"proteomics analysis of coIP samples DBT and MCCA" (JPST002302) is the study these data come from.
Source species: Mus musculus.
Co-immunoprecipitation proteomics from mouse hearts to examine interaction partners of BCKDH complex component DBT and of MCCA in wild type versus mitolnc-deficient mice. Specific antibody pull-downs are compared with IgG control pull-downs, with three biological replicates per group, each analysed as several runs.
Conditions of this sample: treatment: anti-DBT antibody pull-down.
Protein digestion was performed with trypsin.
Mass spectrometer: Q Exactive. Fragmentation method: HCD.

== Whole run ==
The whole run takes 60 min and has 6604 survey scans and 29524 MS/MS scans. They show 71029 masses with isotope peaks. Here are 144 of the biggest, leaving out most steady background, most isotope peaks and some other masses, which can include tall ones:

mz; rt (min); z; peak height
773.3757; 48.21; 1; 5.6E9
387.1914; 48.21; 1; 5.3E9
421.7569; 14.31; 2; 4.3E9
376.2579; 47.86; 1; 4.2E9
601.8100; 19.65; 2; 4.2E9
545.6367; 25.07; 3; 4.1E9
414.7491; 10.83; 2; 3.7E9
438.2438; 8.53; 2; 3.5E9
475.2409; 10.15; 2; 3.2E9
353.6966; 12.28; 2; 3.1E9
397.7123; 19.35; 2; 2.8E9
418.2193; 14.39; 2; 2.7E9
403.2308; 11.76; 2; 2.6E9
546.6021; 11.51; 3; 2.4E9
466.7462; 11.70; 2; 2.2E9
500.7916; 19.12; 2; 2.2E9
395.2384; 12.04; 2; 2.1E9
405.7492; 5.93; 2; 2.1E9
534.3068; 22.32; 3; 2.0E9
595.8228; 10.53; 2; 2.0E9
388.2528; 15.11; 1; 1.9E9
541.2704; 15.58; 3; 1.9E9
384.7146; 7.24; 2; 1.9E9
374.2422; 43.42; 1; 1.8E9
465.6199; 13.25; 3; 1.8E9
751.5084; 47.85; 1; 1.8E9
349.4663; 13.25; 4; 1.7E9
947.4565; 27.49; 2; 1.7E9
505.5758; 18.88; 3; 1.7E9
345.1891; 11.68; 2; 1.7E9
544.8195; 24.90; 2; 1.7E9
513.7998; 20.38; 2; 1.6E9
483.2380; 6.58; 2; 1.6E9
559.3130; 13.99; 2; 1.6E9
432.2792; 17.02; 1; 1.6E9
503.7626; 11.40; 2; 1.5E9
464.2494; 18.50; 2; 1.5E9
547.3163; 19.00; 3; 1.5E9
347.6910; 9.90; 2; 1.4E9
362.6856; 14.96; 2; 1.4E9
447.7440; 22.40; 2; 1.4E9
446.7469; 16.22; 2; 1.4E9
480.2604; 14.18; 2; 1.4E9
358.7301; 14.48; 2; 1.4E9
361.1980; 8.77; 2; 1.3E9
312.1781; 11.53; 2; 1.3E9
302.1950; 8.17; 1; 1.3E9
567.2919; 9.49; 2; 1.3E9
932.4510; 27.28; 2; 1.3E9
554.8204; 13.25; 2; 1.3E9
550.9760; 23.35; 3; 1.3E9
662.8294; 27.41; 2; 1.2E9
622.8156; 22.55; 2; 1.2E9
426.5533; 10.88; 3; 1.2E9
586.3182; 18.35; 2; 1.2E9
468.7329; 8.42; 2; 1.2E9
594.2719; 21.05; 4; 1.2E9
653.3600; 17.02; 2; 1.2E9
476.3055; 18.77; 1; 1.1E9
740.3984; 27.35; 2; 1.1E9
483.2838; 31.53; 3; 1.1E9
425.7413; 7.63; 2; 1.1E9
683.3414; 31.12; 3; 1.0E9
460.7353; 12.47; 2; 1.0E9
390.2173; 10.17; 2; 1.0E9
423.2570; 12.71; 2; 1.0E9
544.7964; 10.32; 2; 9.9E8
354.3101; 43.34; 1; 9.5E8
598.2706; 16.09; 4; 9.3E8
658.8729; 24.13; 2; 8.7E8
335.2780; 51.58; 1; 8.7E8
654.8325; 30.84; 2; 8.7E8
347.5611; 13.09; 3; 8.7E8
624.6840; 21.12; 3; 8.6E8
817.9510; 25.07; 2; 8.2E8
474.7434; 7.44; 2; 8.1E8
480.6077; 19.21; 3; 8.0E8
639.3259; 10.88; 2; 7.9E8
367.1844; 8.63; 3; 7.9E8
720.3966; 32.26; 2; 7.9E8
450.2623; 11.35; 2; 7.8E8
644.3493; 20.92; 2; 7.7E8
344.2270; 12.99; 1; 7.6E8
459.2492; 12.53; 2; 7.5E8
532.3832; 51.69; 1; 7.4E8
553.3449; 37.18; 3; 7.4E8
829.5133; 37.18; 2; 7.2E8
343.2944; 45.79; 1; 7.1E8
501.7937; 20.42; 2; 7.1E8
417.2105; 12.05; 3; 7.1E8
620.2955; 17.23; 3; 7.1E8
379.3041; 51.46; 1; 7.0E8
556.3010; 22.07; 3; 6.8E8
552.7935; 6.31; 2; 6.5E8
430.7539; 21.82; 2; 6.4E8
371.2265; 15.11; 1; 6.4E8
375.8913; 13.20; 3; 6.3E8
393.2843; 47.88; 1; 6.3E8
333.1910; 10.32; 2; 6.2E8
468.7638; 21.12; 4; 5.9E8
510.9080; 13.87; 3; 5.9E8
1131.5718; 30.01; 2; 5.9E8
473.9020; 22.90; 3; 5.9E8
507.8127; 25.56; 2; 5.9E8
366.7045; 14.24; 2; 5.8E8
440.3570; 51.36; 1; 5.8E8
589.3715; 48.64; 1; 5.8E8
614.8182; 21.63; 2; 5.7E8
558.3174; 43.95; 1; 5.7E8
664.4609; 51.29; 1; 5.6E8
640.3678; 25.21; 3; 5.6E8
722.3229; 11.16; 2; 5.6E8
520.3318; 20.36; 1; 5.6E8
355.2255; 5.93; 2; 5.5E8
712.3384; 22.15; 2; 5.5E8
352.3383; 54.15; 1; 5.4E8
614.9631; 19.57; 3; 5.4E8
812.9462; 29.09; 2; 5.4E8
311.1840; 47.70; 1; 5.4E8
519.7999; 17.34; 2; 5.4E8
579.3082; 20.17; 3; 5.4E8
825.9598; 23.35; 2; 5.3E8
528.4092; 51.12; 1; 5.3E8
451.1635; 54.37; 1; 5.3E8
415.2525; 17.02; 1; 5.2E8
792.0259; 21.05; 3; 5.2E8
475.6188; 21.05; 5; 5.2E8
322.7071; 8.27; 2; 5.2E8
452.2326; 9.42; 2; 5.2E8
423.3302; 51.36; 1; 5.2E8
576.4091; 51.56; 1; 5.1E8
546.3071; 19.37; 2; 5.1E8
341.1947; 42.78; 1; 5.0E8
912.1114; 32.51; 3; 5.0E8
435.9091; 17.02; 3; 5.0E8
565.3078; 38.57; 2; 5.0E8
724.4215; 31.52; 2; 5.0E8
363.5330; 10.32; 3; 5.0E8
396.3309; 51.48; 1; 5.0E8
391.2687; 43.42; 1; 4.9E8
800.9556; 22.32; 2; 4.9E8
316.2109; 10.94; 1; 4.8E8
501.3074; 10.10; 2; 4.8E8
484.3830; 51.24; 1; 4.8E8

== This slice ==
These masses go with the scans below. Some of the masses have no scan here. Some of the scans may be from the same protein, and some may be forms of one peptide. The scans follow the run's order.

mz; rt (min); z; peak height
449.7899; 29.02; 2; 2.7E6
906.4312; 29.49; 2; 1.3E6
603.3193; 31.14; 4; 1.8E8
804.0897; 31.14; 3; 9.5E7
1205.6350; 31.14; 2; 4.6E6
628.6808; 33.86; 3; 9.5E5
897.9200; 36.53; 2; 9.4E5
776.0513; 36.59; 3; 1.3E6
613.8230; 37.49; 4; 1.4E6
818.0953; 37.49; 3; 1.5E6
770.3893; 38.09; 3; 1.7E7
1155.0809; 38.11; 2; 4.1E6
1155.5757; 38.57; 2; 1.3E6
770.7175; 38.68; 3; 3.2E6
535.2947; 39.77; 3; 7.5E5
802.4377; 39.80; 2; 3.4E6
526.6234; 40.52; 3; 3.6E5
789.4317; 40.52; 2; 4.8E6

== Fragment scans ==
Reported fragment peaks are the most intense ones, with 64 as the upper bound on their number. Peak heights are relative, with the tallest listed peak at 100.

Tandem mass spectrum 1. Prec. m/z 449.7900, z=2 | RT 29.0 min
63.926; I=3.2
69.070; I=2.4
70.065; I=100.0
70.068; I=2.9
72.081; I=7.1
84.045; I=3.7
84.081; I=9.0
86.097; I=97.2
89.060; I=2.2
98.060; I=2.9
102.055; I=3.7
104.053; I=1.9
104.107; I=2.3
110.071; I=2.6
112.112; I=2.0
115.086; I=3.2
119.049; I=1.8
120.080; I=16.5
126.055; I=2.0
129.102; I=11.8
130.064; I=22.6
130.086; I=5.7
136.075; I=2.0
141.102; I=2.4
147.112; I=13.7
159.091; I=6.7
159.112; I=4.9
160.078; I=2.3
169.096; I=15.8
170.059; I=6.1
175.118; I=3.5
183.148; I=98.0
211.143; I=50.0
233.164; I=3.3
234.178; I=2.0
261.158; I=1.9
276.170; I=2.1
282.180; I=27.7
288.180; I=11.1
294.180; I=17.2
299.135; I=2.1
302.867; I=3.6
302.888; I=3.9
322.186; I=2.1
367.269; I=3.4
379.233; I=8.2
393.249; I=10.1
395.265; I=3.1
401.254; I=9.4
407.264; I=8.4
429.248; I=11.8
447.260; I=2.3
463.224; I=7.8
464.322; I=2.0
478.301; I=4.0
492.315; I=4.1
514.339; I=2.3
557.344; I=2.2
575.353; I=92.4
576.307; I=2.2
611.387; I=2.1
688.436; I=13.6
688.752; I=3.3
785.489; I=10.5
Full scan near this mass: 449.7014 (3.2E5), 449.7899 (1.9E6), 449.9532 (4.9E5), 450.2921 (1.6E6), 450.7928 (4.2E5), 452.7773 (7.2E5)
Top candidate: LPLPALFK
Estimated probability: 0.99
Alternative assignments: n/a
Protein: Alpha-2-antiplasmin (Serpinf2, Q61247)
Peak identities:
- 147.112: y1
- 294.180: y2
- 407.264: y3
- 478.301: y4
- 575.353: y5
- 288.180: y5 2+
- 688.436: y6
- 785.489: y7
- 393.249: y7 2+
- 211.143: b2
- 492.315: b5
- 129.102: y1-H2O
- 130.086: y1-NH3
- 276.170: y2-H2O
- 183.148: a2
- 464.322: a5
- 141.102: int(PA-CO)
- 169.096: int(PA)
- 233.164: int(LF-CO)
- 261.158: int(LF)
- 282.180: int(LPA)
- 379.233: int(PLPA)
- 395.265: int(LPAL)
- 429.248: int(PALF)
- 70.065: imm(P)
- 84.081: imm(K-NH3)
- 86.097: imm(L/I)
- 120.080: imm(F)

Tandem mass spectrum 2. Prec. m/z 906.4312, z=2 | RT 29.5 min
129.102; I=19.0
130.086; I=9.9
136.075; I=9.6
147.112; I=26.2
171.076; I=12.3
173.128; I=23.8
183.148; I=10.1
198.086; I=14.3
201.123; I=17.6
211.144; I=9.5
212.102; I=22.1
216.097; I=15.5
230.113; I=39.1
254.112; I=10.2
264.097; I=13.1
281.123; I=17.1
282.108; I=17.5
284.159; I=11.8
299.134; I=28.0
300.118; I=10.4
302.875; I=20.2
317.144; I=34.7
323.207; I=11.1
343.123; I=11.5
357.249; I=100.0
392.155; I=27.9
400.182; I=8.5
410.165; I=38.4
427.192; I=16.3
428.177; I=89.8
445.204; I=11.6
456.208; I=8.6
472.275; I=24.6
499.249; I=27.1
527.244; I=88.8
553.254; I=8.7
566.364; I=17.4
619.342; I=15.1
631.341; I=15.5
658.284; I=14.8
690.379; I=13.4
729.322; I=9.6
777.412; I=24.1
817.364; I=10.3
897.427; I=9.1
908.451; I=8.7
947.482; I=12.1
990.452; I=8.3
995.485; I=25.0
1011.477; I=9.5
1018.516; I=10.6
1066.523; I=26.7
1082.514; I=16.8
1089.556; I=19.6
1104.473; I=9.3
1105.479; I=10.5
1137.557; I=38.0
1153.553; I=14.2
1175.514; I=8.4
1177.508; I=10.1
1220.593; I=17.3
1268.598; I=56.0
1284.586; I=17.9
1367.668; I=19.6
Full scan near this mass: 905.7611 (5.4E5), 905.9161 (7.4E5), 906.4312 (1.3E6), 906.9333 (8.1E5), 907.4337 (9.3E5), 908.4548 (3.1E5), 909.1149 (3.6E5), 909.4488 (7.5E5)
Top candidate: QSTQVMAASMSAFDPLK
Estimated probability: 0.99
Alternative assignments: n/a
Protein: TFG protein (Tfg, Q9Z1A1)
Peak identities:
- 147.112: y1
- 357.249: y3
- 472.275: y4
- 619.342: y5
- 690.379: y6
- 777.412: y7
- 908.451: y8
- 995.485: y9
- 1066.523: y10
- 1137.557: y11
- 1268.598: y12
- 1367.668: y13
- 216.097: b2
- 317.144: b3
- 445.204: b4
- 129.102: y1-H2O
- 130.086: y1-NH3
- 198.086: b2-H2O
- 299.134: b3-H2O
- 300.118: b3-NH3
- 427.192: b4-H2O
- 428.177: b4-NH3
- 527.244: b5-NH3
- 658.284: b6-NH3
- 729.322: b7-NH3
- 1104.473: b11-H2O
- 1175.514: b12-H2O
- 897.427: parent-H2O 2+
- 183.148: int(PL-CO)
- 211.144: int(PL)
- 212.102: int(TQ-H2O)
- 230.113: int(TQ)
- 1105.479: b11-H2O iso1

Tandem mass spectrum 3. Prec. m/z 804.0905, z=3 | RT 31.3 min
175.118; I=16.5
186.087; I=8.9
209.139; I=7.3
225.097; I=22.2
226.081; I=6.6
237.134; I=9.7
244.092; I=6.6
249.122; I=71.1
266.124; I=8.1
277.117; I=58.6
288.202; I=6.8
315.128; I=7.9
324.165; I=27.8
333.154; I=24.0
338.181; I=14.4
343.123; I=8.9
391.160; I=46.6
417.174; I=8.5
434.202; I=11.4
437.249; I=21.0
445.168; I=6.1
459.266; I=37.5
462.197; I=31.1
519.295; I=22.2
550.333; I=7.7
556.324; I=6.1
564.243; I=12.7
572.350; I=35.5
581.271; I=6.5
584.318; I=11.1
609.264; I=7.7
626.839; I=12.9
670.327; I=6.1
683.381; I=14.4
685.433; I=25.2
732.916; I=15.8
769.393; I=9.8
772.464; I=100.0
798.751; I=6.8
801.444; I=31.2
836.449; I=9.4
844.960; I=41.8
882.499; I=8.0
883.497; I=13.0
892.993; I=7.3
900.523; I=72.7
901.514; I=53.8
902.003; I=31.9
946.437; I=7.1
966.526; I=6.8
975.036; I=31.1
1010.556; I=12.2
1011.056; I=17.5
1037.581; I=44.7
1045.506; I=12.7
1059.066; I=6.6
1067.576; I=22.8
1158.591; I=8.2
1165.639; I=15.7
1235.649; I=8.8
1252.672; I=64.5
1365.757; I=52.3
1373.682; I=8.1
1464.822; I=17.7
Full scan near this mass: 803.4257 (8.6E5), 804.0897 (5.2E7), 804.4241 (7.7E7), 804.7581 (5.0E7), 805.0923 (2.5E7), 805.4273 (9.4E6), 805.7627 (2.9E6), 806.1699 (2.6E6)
Top candidate: FENAFLSHVISQHQSLLGNIR
Estimated probability: 0.99
Alternative assignments: n/a
Protein: ATP synthase F(1) complex subunit alpha, mitochondrial (Atp5f1a, Q03265)
Peak identities:
- 175.118: y1
- 288.202: y2
- 459.266: y4
- 572.350: y5
- 685.433: y6
- 772.464: y7
- 900.523: y8
- 1037.581: y9
- 519.295: y9 2+
- 1165.639: y10
- 1252.672: y11
- 626.839: y11 2+
- 1365.757: y12
- 683.381: y12 2+
- 1464.822: y13
- 732.916: y13 2+
- 801.444: y14 2+
- 844.960: y15 2+
- 975.036: y17 2+
- 1010.556: y18 2+
- 1067.576: y19 2+
- 277.117: b2
- 391.160: b3
- 462.197: b4
- 609.264: b5
- 946.437: b8
- 1045.506: b9
- 1158.591: b10
- 1373.682: b12
- 883.497: y8-NH3
- 1235.649: y11-NH3
- 836.449: y15-NH3 2+
- 892.993: y16-NH3 2+
- 966.526: y17-NH3 2+
- 1059.066: y19-NH3 2+
- 445.168: b4-NH3
- 249.122: a2
- 434.202: a4
- 581.271: a5
- 186.087: int(NA)
- 209.139: int(HV-CO)
- 225.097: int(SH)
- 226.081: int(EN-H2O)
- 237.134: int(HV)
- 244.092: int(EN)
- 266.124: int(QH)
- 315.128: int(ENA)
- 324.165: int(SHV)
- 333.154: int(NAF)
- 338.181: int(LSH)
- 437.249: int(LSHV)
- 1011.056: y18 2+ iso1

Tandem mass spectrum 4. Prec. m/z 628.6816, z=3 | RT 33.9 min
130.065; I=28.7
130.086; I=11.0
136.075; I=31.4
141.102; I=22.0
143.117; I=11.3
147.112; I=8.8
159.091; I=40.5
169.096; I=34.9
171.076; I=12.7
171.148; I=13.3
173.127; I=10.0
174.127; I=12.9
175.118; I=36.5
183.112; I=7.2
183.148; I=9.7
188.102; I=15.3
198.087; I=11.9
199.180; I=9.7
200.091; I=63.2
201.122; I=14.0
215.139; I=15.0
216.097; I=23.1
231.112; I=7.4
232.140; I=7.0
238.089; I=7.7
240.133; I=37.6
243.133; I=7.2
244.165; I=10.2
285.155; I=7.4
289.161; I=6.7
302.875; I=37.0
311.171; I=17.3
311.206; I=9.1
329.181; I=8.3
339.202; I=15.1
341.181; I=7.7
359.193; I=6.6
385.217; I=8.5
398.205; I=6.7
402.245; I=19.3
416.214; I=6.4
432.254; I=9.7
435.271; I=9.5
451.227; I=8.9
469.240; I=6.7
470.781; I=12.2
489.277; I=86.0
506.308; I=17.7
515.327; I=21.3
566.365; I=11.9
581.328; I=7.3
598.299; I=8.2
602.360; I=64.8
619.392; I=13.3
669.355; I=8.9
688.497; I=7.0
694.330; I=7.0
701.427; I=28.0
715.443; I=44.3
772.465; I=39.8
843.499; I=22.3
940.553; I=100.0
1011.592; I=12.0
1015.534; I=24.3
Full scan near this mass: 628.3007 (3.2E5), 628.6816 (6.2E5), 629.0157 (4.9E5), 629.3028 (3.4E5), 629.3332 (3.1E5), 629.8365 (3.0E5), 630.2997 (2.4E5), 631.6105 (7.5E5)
Top candidate: NTISAVTWAPAAVLGTVGR
Estimated probability: 0.99
Alternative assignments: n/a
Protein: Perilipin-1 (Plin1, Q8CGN5)
Peak identities:
- 175.118: y1
- 232.140: y2
- 432.254: y4
- 489.277: y5
- 602.360: y6
- 701.427: y7
- 772.465: y8
- 843.499: y9
- 940.553: y10
- 470.781: y10 2+
- 1011.592: y11
- 216.097: b2
- 329.181: b3
- 416.214: b4
- 198.087: b2-H2O
- 311.171: b3-H2O
- 398.205: b4-H2O
- 469.240: b5-H2O
- 669.355: b7-H2O
- 188.102: a2
- 141.102: int(AP-CO)
- 169.096: int(AP)
- 173.127: int(IS-CO)
- 183.112: int(IS-H2O)
- 201.122: int(IS)
- 215.139: int(TI)
- 240.133: int(APA)
- 339.202: int(PAAV)
- 359.193: int(SAVT)
- 159.091: imm(W)

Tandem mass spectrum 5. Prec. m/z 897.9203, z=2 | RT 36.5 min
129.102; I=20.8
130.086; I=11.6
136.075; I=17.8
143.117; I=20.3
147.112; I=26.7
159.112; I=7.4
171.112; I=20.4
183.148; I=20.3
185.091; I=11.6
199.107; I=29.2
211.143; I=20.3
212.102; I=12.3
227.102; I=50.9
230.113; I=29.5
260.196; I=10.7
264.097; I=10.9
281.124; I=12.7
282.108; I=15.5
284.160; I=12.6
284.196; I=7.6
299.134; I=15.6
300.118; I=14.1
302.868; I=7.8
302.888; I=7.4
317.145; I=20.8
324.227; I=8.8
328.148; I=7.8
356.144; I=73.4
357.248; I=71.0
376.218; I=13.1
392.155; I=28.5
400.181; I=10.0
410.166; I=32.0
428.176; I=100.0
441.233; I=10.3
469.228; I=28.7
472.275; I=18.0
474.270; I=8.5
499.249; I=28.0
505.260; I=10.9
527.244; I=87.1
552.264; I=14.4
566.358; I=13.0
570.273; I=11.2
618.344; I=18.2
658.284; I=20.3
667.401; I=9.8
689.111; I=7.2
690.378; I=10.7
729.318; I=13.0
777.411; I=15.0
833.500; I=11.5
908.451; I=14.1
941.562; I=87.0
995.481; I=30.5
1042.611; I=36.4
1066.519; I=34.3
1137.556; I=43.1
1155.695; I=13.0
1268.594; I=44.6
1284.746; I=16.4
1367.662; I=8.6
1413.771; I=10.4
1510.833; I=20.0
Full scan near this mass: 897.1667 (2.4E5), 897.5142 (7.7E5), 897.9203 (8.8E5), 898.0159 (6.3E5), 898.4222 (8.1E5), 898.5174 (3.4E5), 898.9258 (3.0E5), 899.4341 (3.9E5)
Relative to scan 2, this peptide measures about 17.02 Da lighter. Shared peaks include scan 2's y6, y7, y8, y9, y10, y11, y12 and y13. Shifted by that mass: scan 2's b3 to 300.118, b4 to 428.176.
Top candidate: [Gln->pyro-Glu]-QSTQVMAASMSAFDPLK
Estimated probability: 0.99
Alternative assignments: n/a
Protein: TFG protein (Tfg, Q9Z1A1)
Peak identities:
- 147.112: y1
- 260.196: y2
- 357.248: y3
- 472.275: y4
- 690.378: y6
- 777.411: y7
- 908.451: y8
- 995.481: y9
- 1066.519: y10
- 1137.556: y11
- 1268.594: y12
- 1367.662: y13
- 300.118: b3
- 428.176: b4
- 527.244: b5
- 658.284: b6
- 729.318: b7
- 129.102: y1-H2O
- 130.086: y1-NH3
- 282.108: b3-H2O
- 410.166: b4-H2O
- 400.181: a4
- 499.249: a5
- 183.148: int(PL-CO)
- 211.143: int(PL)
- 212.102: int(TQ-H2O)
- 230.113: int(TQ)
- 299.134: int(STQ-H2O)
- 317.145: int(STQ)

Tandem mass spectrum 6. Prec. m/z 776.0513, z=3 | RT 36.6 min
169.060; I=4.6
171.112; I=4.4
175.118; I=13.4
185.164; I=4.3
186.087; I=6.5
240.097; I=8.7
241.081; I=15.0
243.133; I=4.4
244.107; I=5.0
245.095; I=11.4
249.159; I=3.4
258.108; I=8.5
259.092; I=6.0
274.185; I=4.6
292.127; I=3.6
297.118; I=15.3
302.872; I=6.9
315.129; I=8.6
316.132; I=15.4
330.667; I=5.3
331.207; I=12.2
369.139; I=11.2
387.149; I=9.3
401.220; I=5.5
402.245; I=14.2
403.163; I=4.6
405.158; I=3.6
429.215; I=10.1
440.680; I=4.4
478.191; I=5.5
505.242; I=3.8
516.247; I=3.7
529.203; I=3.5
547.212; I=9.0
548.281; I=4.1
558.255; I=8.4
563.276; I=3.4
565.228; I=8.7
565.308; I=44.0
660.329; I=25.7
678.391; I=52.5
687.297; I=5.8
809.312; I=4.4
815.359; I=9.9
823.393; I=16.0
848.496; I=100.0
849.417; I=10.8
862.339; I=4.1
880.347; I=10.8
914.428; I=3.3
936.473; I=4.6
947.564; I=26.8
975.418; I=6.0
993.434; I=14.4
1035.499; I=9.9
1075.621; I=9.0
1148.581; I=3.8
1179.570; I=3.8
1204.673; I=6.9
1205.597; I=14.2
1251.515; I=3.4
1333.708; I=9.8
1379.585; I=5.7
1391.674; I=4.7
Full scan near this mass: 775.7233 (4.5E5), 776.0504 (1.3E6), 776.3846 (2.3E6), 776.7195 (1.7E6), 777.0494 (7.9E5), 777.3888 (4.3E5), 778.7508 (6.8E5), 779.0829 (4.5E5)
Top candidate: Q[Deamidated]GQYSPM[Oxidation]AIEEQVAVIYAGVR
Estimated probability: 0.70
Alternative assignments: QGQ[Deamidated]YSPM[Oxidation]AIEEQVAVIYAGVR (confidence 0.25)
The doubt is over which residue is modified.
Protein: ATP synthase F(1) complex subunit alpha, mitochondrial (Atp5f1a, Q03265)
Peak identities, assuming the first:
- 175.118: y1
- 274.185: y2
- 331.207: y3
- 402.245: y4
- 565.308: y5
- 678.391: y6
- 848.496: y8
- 947.564: y9
- 1075.621: y10
- 1204.673: y11
- 1333.708: y12
- 315.129: b3
- 478.191: b4
- 565.228: b5
- 809.312: b7
- 880.347: b8
- 993.434: b9
- 1251.515: b11
- 1379.585: b12
- 548.281: y5-NH3
- 169.060: b2-H2O
- 297.118: b3-H2O
- 547.212: b5-H2O
- 862.339: b8-H2O
- 975.418: b9-H2O
- 171.112: int(VA)
- 186.087: int(GQ)
- 240.097: int(EQ-H2O)
- 241.081: int(EE-H2O)
- 243.133: int(IE)
- 245.095: int(PM[Oxidation])
- 258.108: int(EQ)
- 259.092: int(EE)
- 292.127: int(QY)
- 316.132: int(PM[Oxidation]A)
- 369.139: int(EEQ-H2O)
- 387.149: int(EEQ)
- 403.163: int(SPM[Oxidation]A)
- 429.215: int(PM[Oxidation]AI)
- 558.255: int(PM[Oxidation]AIE)
- 687.297: int(PM[Oxidation]AIEE)

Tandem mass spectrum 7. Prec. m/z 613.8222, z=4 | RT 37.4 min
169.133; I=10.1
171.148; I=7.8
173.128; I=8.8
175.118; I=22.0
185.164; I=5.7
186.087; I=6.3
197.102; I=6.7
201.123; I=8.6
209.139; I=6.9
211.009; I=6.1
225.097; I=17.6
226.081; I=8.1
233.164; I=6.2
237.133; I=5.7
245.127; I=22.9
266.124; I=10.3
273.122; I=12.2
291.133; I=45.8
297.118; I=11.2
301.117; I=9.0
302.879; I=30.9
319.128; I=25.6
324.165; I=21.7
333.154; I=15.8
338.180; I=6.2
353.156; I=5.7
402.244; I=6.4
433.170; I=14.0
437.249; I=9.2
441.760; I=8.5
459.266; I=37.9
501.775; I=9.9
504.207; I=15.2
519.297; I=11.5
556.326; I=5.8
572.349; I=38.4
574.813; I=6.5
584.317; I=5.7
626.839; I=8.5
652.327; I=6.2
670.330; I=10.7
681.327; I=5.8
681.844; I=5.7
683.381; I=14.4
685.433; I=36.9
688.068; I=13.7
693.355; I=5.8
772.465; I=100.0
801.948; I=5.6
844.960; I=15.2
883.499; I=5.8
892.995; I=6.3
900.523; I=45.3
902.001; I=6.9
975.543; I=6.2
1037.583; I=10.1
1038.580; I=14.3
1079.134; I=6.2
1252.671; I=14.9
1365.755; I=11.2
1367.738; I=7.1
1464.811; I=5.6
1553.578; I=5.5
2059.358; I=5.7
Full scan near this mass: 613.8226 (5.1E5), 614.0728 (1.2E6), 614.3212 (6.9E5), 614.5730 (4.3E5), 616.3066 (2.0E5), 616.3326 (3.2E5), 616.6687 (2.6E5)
Against scan 3, this peptide measures about 42.01 Da heavier. Recurring here: that scan's y9, y9 2+, y11, y11 2+, y12, y12 2+, y13 and y15 2+. Shifted by that mass: scan 3's b2 to 319.128, b3 to 433.170, b4 to 504.207.
Top candidate: [Acetyl]-FENAFLSHVISQHQSLLGNIR
Estimated probability: 0.85
Alternative assignments: n/a
Protein: ATP synthase F(1) complex subunit alpha, mitochondrial (Atp5f1a, Q03265)
Peak identities:
- 175.118: y1
- 402.244: y3
- 459.266: y4
- 572.349: y5
- 685.433: y6
- 772.465: y7
- 900.523: y8
- 1037.583: y9
- 519.297: y9 2+
- 1252.671: y11
- 626.839: y11 2+
- 1365.755: y12
- 683.381: y12 2+
- 1464.811: y13
- 844.960: y15 2+
- 319.128: b2
- 433.170: b3
- 504.207: b4
- 883.499: y8-NH3
- 441.760: y8-H2O 2+
- 574.813: y10-NH3 2+
- 892.995: y16-NH3 2+
- 301.117: b2-H2O
- 291.133: a2
- 173.128: int(LS-CO)
- 186.087: int(NA)
- 197.102: int(SH-CO)
- 201.123: int(LS)
- 209.139: int(HV-CO)
- 225.097: int(SH)
- 237.133: int(HV)
- 266.124: int(QH)
- 324.165: int(SHV)
- 333.154: int(NAF)
- 338.180: int(LSH)
- 353.156: int(SQH)
- 437.249: int(LSHV)

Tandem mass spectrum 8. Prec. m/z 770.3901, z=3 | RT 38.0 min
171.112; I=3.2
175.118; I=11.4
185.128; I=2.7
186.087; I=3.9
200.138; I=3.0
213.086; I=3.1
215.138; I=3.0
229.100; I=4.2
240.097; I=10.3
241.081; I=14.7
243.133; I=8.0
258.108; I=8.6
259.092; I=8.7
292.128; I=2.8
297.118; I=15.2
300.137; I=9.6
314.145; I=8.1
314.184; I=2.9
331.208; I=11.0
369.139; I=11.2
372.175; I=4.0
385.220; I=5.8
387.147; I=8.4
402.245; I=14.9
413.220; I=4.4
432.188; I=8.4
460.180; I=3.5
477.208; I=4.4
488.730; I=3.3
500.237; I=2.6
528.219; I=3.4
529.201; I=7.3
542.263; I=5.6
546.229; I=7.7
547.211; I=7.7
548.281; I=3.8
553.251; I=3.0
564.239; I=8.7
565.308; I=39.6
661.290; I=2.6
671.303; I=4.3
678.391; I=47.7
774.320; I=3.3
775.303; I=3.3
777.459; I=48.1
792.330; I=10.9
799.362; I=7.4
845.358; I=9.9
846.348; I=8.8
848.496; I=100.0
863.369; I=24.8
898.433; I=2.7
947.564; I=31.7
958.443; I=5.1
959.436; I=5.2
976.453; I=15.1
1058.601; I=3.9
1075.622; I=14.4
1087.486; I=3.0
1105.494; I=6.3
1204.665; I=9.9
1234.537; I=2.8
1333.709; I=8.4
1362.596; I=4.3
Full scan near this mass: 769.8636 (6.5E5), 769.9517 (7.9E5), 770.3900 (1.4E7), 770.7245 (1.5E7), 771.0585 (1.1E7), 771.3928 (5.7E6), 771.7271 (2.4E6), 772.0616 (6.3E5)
Top candidate: QGQYSPMAIEEQVAVIYAGVR
Estimated probability: 0.99
Alternative assignments: n/a
Protein: ATP synthase F(1) complex subunit alpha, mitochondrial (Atp5f1a, Q03265)
Peak identities:
- 175.118: y1
- 331.208: y3
- 402.245: y4
- 565.308: y5
- 678.391: y6
- 777.459: y7
- 848.496: y8
- 947.564: y9
- 1075.622: y10
- 1204.665: y11
- 1333.709: y12
- 186.087: b2
- 314.145: b3
- 477.208: b4
- 564.239: b5
- 661.290: b6
- 792.330: b7
- 863.369: b8
- 976.453: b9
- 1105.494: b10
- 1234.537: b11
- 1362.596: b12
- 314.184: y3-NH3
- 385.220: y4-NH3
- 548.281: y5-NH3
- 1058.601: y10-NH3
- 297.118: b3-NH3
- 460.180: b4-NH3
- 546.229: b5-H2O
- 547.211: b5-NH3
- 774.320: b7-H2O
- 775.303: b7-NH3
- 845.358: b8-H2O
- 846.348: b8-NH3
- 958.443: b9-H2O
- 1087.486: b10-H2O
- 171.112: int(VA)
- 185.128: int(AI)
- 215.138: int(IE-CO)
- 229.100: int(PM)
- 240.097: int(EQ-H2O)
- 241.081: int(EE-H2O)
- 243.133: int(IE)
- 258.108: int(EQ)
- 259.092: int(EE)
- 292.128: int(QY)
- 300.137: int(PMA)
- 369.139: int(EEQ-H2O)
- 372.175: int(IEE)
- 387.147: int(EEQ)
- 413.220: int(PMAI)
- 500.237: int(IEEQ)
- 542.263: int(PMAIE)
- 671.303: int(PMAIEE)

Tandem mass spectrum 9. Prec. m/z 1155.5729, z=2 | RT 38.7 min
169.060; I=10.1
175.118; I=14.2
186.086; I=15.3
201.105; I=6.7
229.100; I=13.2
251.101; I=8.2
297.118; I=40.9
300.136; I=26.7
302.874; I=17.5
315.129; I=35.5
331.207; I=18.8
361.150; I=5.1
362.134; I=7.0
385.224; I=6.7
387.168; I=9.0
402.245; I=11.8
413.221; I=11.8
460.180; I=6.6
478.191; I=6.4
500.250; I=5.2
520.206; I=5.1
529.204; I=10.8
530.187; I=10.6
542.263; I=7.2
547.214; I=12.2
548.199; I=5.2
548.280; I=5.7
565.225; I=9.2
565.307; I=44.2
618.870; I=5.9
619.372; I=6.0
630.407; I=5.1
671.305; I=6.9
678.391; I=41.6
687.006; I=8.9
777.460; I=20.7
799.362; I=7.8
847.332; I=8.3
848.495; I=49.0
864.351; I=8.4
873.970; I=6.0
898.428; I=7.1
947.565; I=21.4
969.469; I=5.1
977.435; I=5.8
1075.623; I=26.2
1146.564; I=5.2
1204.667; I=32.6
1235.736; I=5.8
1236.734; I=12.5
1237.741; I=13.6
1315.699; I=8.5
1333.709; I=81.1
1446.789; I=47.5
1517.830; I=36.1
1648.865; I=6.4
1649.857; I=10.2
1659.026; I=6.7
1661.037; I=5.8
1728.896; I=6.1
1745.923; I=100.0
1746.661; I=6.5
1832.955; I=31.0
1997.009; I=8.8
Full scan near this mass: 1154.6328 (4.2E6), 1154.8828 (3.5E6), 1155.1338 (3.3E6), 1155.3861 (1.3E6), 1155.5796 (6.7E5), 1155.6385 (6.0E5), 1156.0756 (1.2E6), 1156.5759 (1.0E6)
Relative to scan 8, this peptide measures about 0.98 Da heavier. Recurring here: that scan's y5, y6, y7, y8, y9, y10, y11 and y12. Shifted by that mass: scan 8's b3 to 315.129, b4 to 478.191, b5 to 565.225, b8 to 864.351, b9 to 977.435.
Top candidate: QGQ[Deamidated]YSPMAIEEQVAVIYAGVR
Estimated probability: 0.55
Alternative assignments: Q[Deamidated]GQYSPMAIEEQVAVIYAGVR (confidence 0.40)
The doubt is over which residue is modified.
Protein: ATP synthase F(1) complex subunit alpha, mitochondrial (Atp5f1a, Q03265)
Peak identities, assuming the first:
- 175.118: y1
- 331.207: y3
- 402.245: y4
- 565.307: y5
- 678.391: y6
- 777.460: y7
- 848.495: y8
- 947.565: y9
- 1075.623: y10
- 1204.667: y11
- 1333.709: y12
- 1446.789: y13
- 1517.830: y14
- 1648.865: y15
- 1745.923: y16
- 1832.955: y17
- 186.086: b2
- 315.129: b3
- 478.191: b4
- 565.225: b5
- 864.351: b8
- 977.435: b9
- 548.280: y5-NH3
- 1315.699: y12-H2O
- 1728.896: y16-NH3
- 169.060: b2-NH3
- 297.118: b3-H2O
- 460.180: b4-H2O
- 547.214: b5-H2O
- 548.199: b5-NH3
- 847.332: b8-NH3
- 1146.564: parent-H2O 2+
- 201.105: int(PM-CO)
- 229.100: int(PM)
- 251.101: int(YS)
- 300.136: int(PMA)
- 387.168: int(SPMA)
- 413.221: int(PMAI)
- 542.263: int(PMAIE)
- 671.305: int(PMAIEE)
- 1649.857: y15 iso1

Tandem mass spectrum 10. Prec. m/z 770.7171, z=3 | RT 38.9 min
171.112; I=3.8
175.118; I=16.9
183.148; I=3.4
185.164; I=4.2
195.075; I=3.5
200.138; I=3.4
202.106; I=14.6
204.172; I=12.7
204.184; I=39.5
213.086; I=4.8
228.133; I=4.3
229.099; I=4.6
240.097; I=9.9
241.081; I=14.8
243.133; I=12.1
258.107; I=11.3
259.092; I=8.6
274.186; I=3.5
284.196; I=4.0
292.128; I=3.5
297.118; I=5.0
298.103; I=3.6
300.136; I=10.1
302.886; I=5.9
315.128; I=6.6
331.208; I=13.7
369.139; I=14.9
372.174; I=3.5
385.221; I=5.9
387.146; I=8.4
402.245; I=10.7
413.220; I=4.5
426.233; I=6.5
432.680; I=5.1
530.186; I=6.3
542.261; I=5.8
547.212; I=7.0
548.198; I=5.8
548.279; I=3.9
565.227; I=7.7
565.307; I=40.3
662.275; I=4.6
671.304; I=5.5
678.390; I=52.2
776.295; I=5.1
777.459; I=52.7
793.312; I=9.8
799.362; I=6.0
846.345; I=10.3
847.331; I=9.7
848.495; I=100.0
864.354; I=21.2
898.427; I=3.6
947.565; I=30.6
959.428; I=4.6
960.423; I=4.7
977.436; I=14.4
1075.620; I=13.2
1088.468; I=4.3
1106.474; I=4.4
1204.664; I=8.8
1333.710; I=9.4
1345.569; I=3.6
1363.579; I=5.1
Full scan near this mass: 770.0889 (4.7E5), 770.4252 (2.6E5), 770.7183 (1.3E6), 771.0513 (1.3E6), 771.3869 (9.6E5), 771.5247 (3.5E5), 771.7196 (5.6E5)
Compared with scan 8, this peptide measures about 0.98 Da heavier. The peaks in common include scan 8's y5, y6, y7, y8, y9, y10, y11 and y12. Shifted by that mass: that scan's b3 to 315.128, b5 to 565.227, b6 to 662.275, b7 to 793.312, b8 to 864.354.
Top candidate: QGQ[Deamidated]YSPMAIEEQVAVIYAGVR
Estimated probability: 0.90
Alternative assignments: QQ[Deamidated]GYSPMAIEEQVAVIYAGVR (confidence 0.05)
The peaks leave doubt about the order of one residue pair.
Protein: ATP synthase F(1) complex subunit alpha, mitochondrial (Atp5f1a, Q03265)
Peak identities, assuming the first:
- 175.118: y1
- 274.186: y2
- 331.208: y3
- 402.245: y4
- 565.307: y5
- 678.390: y6
- 777.459: y7
- 848.495: y8
- 947.565: y9
- 1075.620: y10
- 1204.664: y11
- 1333.710: y12
- 315.128: b3
- 565.227: b5
- 662.275: b6
- 793.312: b7
- 864.354: b8
- 977.436: b9
- 1106.474: b10
- 1363.579: b12
- 385.221: y4-NH3
- 548.279: y5-NH3
- 297.118: b3-H2O
- 298.103: b3-NH3
- 547.212: b5-H2O
- 548.198: b5-NH3
- 776.295: b7-NH3
- 846.345: b8-H2O
- 847.331: b8-NH3
- 959.428: b9-H2O
- 1088.468: b10-H2O
- 1345.569: b12-H2O
- 171.112: int(VA)
- 200.138: int(QV-CO)
- 228.133: int(QV)
- 229.099: int(PM)
- 240.097: int(EQ-H2O)
- 241.081: int(EE-H2O)
- 243.133: int(IE)
- 258.107: int(EQ)
- 259.092: int(EE)
- 284.196: int(AVI)
- 292.128: int(YAG)
- 300.136: int(PMA)
- 369.139: int(EEQ-H2O)
- 372.174: int(IEE)
- 387.146: int(EEQ)
- 413.220: int(PMAI)
- 542.261: int(PMAIE)
- 671.304: int(PMAIEE)

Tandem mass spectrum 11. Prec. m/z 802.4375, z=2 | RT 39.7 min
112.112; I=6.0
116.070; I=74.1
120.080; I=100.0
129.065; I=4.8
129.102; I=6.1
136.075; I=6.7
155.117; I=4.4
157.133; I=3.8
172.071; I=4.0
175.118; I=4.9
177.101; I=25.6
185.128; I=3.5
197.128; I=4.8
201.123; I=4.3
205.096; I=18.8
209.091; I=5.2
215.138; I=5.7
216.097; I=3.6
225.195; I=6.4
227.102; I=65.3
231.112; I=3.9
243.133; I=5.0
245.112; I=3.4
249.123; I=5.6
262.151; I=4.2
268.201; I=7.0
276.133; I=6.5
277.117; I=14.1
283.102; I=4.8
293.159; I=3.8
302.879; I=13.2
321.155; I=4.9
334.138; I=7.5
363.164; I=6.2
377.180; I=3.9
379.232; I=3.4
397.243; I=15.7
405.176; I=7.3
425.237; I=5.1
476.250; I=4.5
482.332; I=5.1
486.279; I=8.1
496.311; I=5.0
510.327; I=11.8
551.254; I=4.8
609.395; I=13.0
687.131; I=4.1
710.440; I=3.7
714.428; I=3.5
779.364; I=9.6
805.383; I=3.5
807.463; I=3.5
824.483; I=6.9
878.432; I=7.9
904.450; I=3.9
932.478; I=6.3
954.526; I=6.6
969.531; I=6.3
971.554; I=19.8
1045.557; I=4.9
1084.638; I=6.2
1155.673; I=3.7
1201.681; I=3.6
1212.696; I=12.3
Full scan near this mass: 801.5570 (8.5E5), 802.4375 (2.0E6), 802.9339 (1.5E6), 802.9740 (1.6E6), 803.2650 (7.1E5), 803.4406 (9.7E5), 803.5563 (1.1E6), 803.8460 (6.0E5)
Top candidate: [Delta:H(2)C(2)]-LKEIVTNFLAGFEP
Estimated probability: 0.90
Alternative assignments: n/a
Protein: ATP synthase F(1) complex subunit alpha, mitochondrial (Atp5f1a, Q03265)
Peak identities:
- 116.070: y1
- 245.112: y2
- 268.201: b2
- 397.243: b3
- 510.327: b4
- 609.395: b5
- 710.440: b6
- 824.483: b7
- 971.554: b8
- 486.279: b8 2+
- 1084.638: b9
- 1155.673: b10
- 1212.696: b11
- 227.102: y2-H2O
- 379.232: b3-H2O
- 807.463: b7-NH3
- 954.526: b8-NH3
- 112.112: a1
- 482.332: a4
- 129.065: int(AG)
- 157.133: int(LA-CO)
- 177.101: int(GF-CO)
- 185.128: int(LA)
- 201.123: int(VT)
- 205.096: int(GF)
- 215.138: int(EI-CO)
- 216.097: int(TN)
- 243.133: int(EI)
- 249.123: int(FE-CO)
- 276.133: int(AGF)
- 277.117: int(FE)
- 334.138: int(GFE)
- 363.164: int(TNF)
- 405.176: int(AGFE)
- 476.250: int(TNFL)
- 120.080: imm(F)

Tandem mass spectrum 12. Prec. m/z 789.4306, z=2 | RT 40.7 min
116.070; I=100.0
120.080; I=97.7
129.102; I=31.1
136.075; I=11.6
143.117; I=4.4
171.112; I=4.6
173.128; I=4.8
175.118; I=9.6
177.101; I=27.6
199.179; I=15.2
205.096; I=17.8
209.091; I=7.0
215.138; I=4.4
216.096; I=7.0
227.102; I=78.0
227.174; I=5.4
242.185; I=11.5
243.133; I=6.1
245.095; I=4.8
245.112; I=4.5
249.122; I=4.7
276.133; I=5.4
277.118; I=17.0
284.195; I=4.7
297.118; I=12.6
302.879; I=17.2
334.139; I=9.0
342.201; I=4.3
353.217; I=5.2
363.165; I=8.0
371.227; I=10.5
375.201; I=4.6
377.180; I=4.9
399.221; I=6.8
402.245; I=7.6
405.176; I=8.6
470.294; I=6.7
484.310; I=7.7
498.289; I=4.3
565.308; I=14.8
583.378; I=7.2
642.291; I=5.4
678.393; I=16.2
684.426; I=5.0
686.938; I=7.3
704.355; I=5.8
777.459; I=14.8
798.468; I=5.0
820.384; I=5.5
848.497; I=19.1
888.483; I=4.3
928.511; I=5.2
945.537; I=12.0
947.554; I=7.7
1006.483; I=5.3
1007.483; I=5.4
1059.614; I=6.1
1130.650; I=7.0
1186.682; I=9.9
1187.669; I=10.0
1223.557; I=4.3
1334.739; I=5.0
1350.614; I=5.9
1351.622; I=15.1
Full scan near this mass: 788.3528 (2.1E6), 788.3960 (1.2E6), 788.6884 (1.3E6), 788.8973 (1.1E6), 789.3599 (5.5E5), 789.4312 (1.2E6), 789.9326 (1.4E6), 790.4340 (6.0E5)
Relative to scan 11, the neutral mass is about 26.01 Da lighter. The peaks in common include scan 11's y1 and y2. Shifted by that mass: scan 11's b2 to 242.185, b3 to 371.227, b4 to 484.310, b5 to 583.378, b6 to 684.426.
Top candidate: LKEIVTNFLAGFEP
Estimated probability: 0.99
Alternative assignments: n/a
Protein: ATP synthase F(1) complex subunit alpha, mitochondrial (Atp5f1a, Q03265)
Peak identities:
- 116.070: y1
- 245.112: y2
- 242.185: b2
- 371.227: b3
- 484.310: b4
- 583.378: b5
- 684.426: b6
- 798.468: b7
- 945.537: b8
- 1186.682: b11
- 227.102: y2-H2O
- 353.217: b3-H2O
- 928.511: b8-NH3
- 177.101: int(GF-CO)
- 205.096: int(GF)
- 215.138: int(EI-CO)
- 216.096: int(TN)
- 243.133: int(EI)
- 249.122: int(FE-CO)
- 276.133: int(AGF)
- 277.118: int(FE)
- 334.139: int(GFE)
- 342.201: int(EIV)
- 363.165: int(TNF)
- 375.201: int(NFL)
- 405.176: int(AGFE)
- 470.294: int(KEIV)
- 120.080: imm(F)

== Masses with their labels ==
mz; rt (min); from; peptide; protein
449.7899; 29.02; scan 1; LPLPALFK; Serpinf2
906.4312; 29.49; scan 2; QSTQVMAASMSAFDPLK; Tfg
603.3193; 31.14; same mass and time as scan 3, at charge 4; FENAFLSHVISQHQSLLGNIR; Atp5f1a
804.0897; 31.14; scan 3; FENAFLSHVISQHQSLLGNIR; Atp5f1a
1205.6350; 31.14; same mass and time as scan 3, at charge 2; FENAFLSHVISQHQSLLGNIR; Atp5f1a
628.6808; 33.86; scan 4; NTISAVTWAPAAVLGTVGR; Plin1
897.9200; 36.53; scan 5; [Gln->pyro-Glu]-QSTQVMAASMSAFDPLK; Tfg
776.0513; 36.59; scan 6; Q[Deamidated]GQYSPM[Oxidation]AIEEQVAVIYAGVR (site uncertain); Atp5f1a
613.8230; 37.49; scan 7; [Acetyl]-FENAFLSHVISQHQSLLGNIR; Atp5f1a
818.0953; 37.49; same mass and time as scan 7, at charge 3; [Acetyl]-FENAFLSHVISQHQSLLGNIR; Atp5f1a
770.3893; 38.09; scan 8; QGQYSPMAIEEQVAVIYAGVR; Atp5f1a
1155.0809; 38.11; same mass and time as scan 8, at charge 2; QGQYSPMAIEEQVAVIYAGVR; Atp5f1a
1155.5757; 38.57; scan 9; QGQ[Deamidated]YSPMAIEEQVAVIYAGVR (site uncertain); Atp5f1a
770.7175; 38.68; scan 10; QGQ[Deamidated]YSPMAIEEQVAVIYAGVR; Atp5f1a
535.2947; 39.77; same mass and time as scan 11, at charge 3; [Delta:H(2)C(2)]-LKEIVTNFLAGFEP; Atp5f1a
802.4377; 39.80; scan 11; [Delta:H(2)C(2)]-LKEIVTNFLAGFEP; Atp5f1a
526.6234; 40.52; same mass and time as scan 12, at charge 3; LKEIVTNFLAGFEP; Atp5f1a
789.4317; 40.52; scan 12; LKEIVTNFLAGFEP; Atp5f1a

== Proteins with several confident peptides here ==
- Scans 3, 6, 7, 8, 9, 10, 11 and 12: 3 peptides of ATP synthase F(1) complex subunit alpha, mitochondrial (Atp5f1a, Q03265). These scans cover residues 473-493, 507-527 and 540-553 of its 553 residues.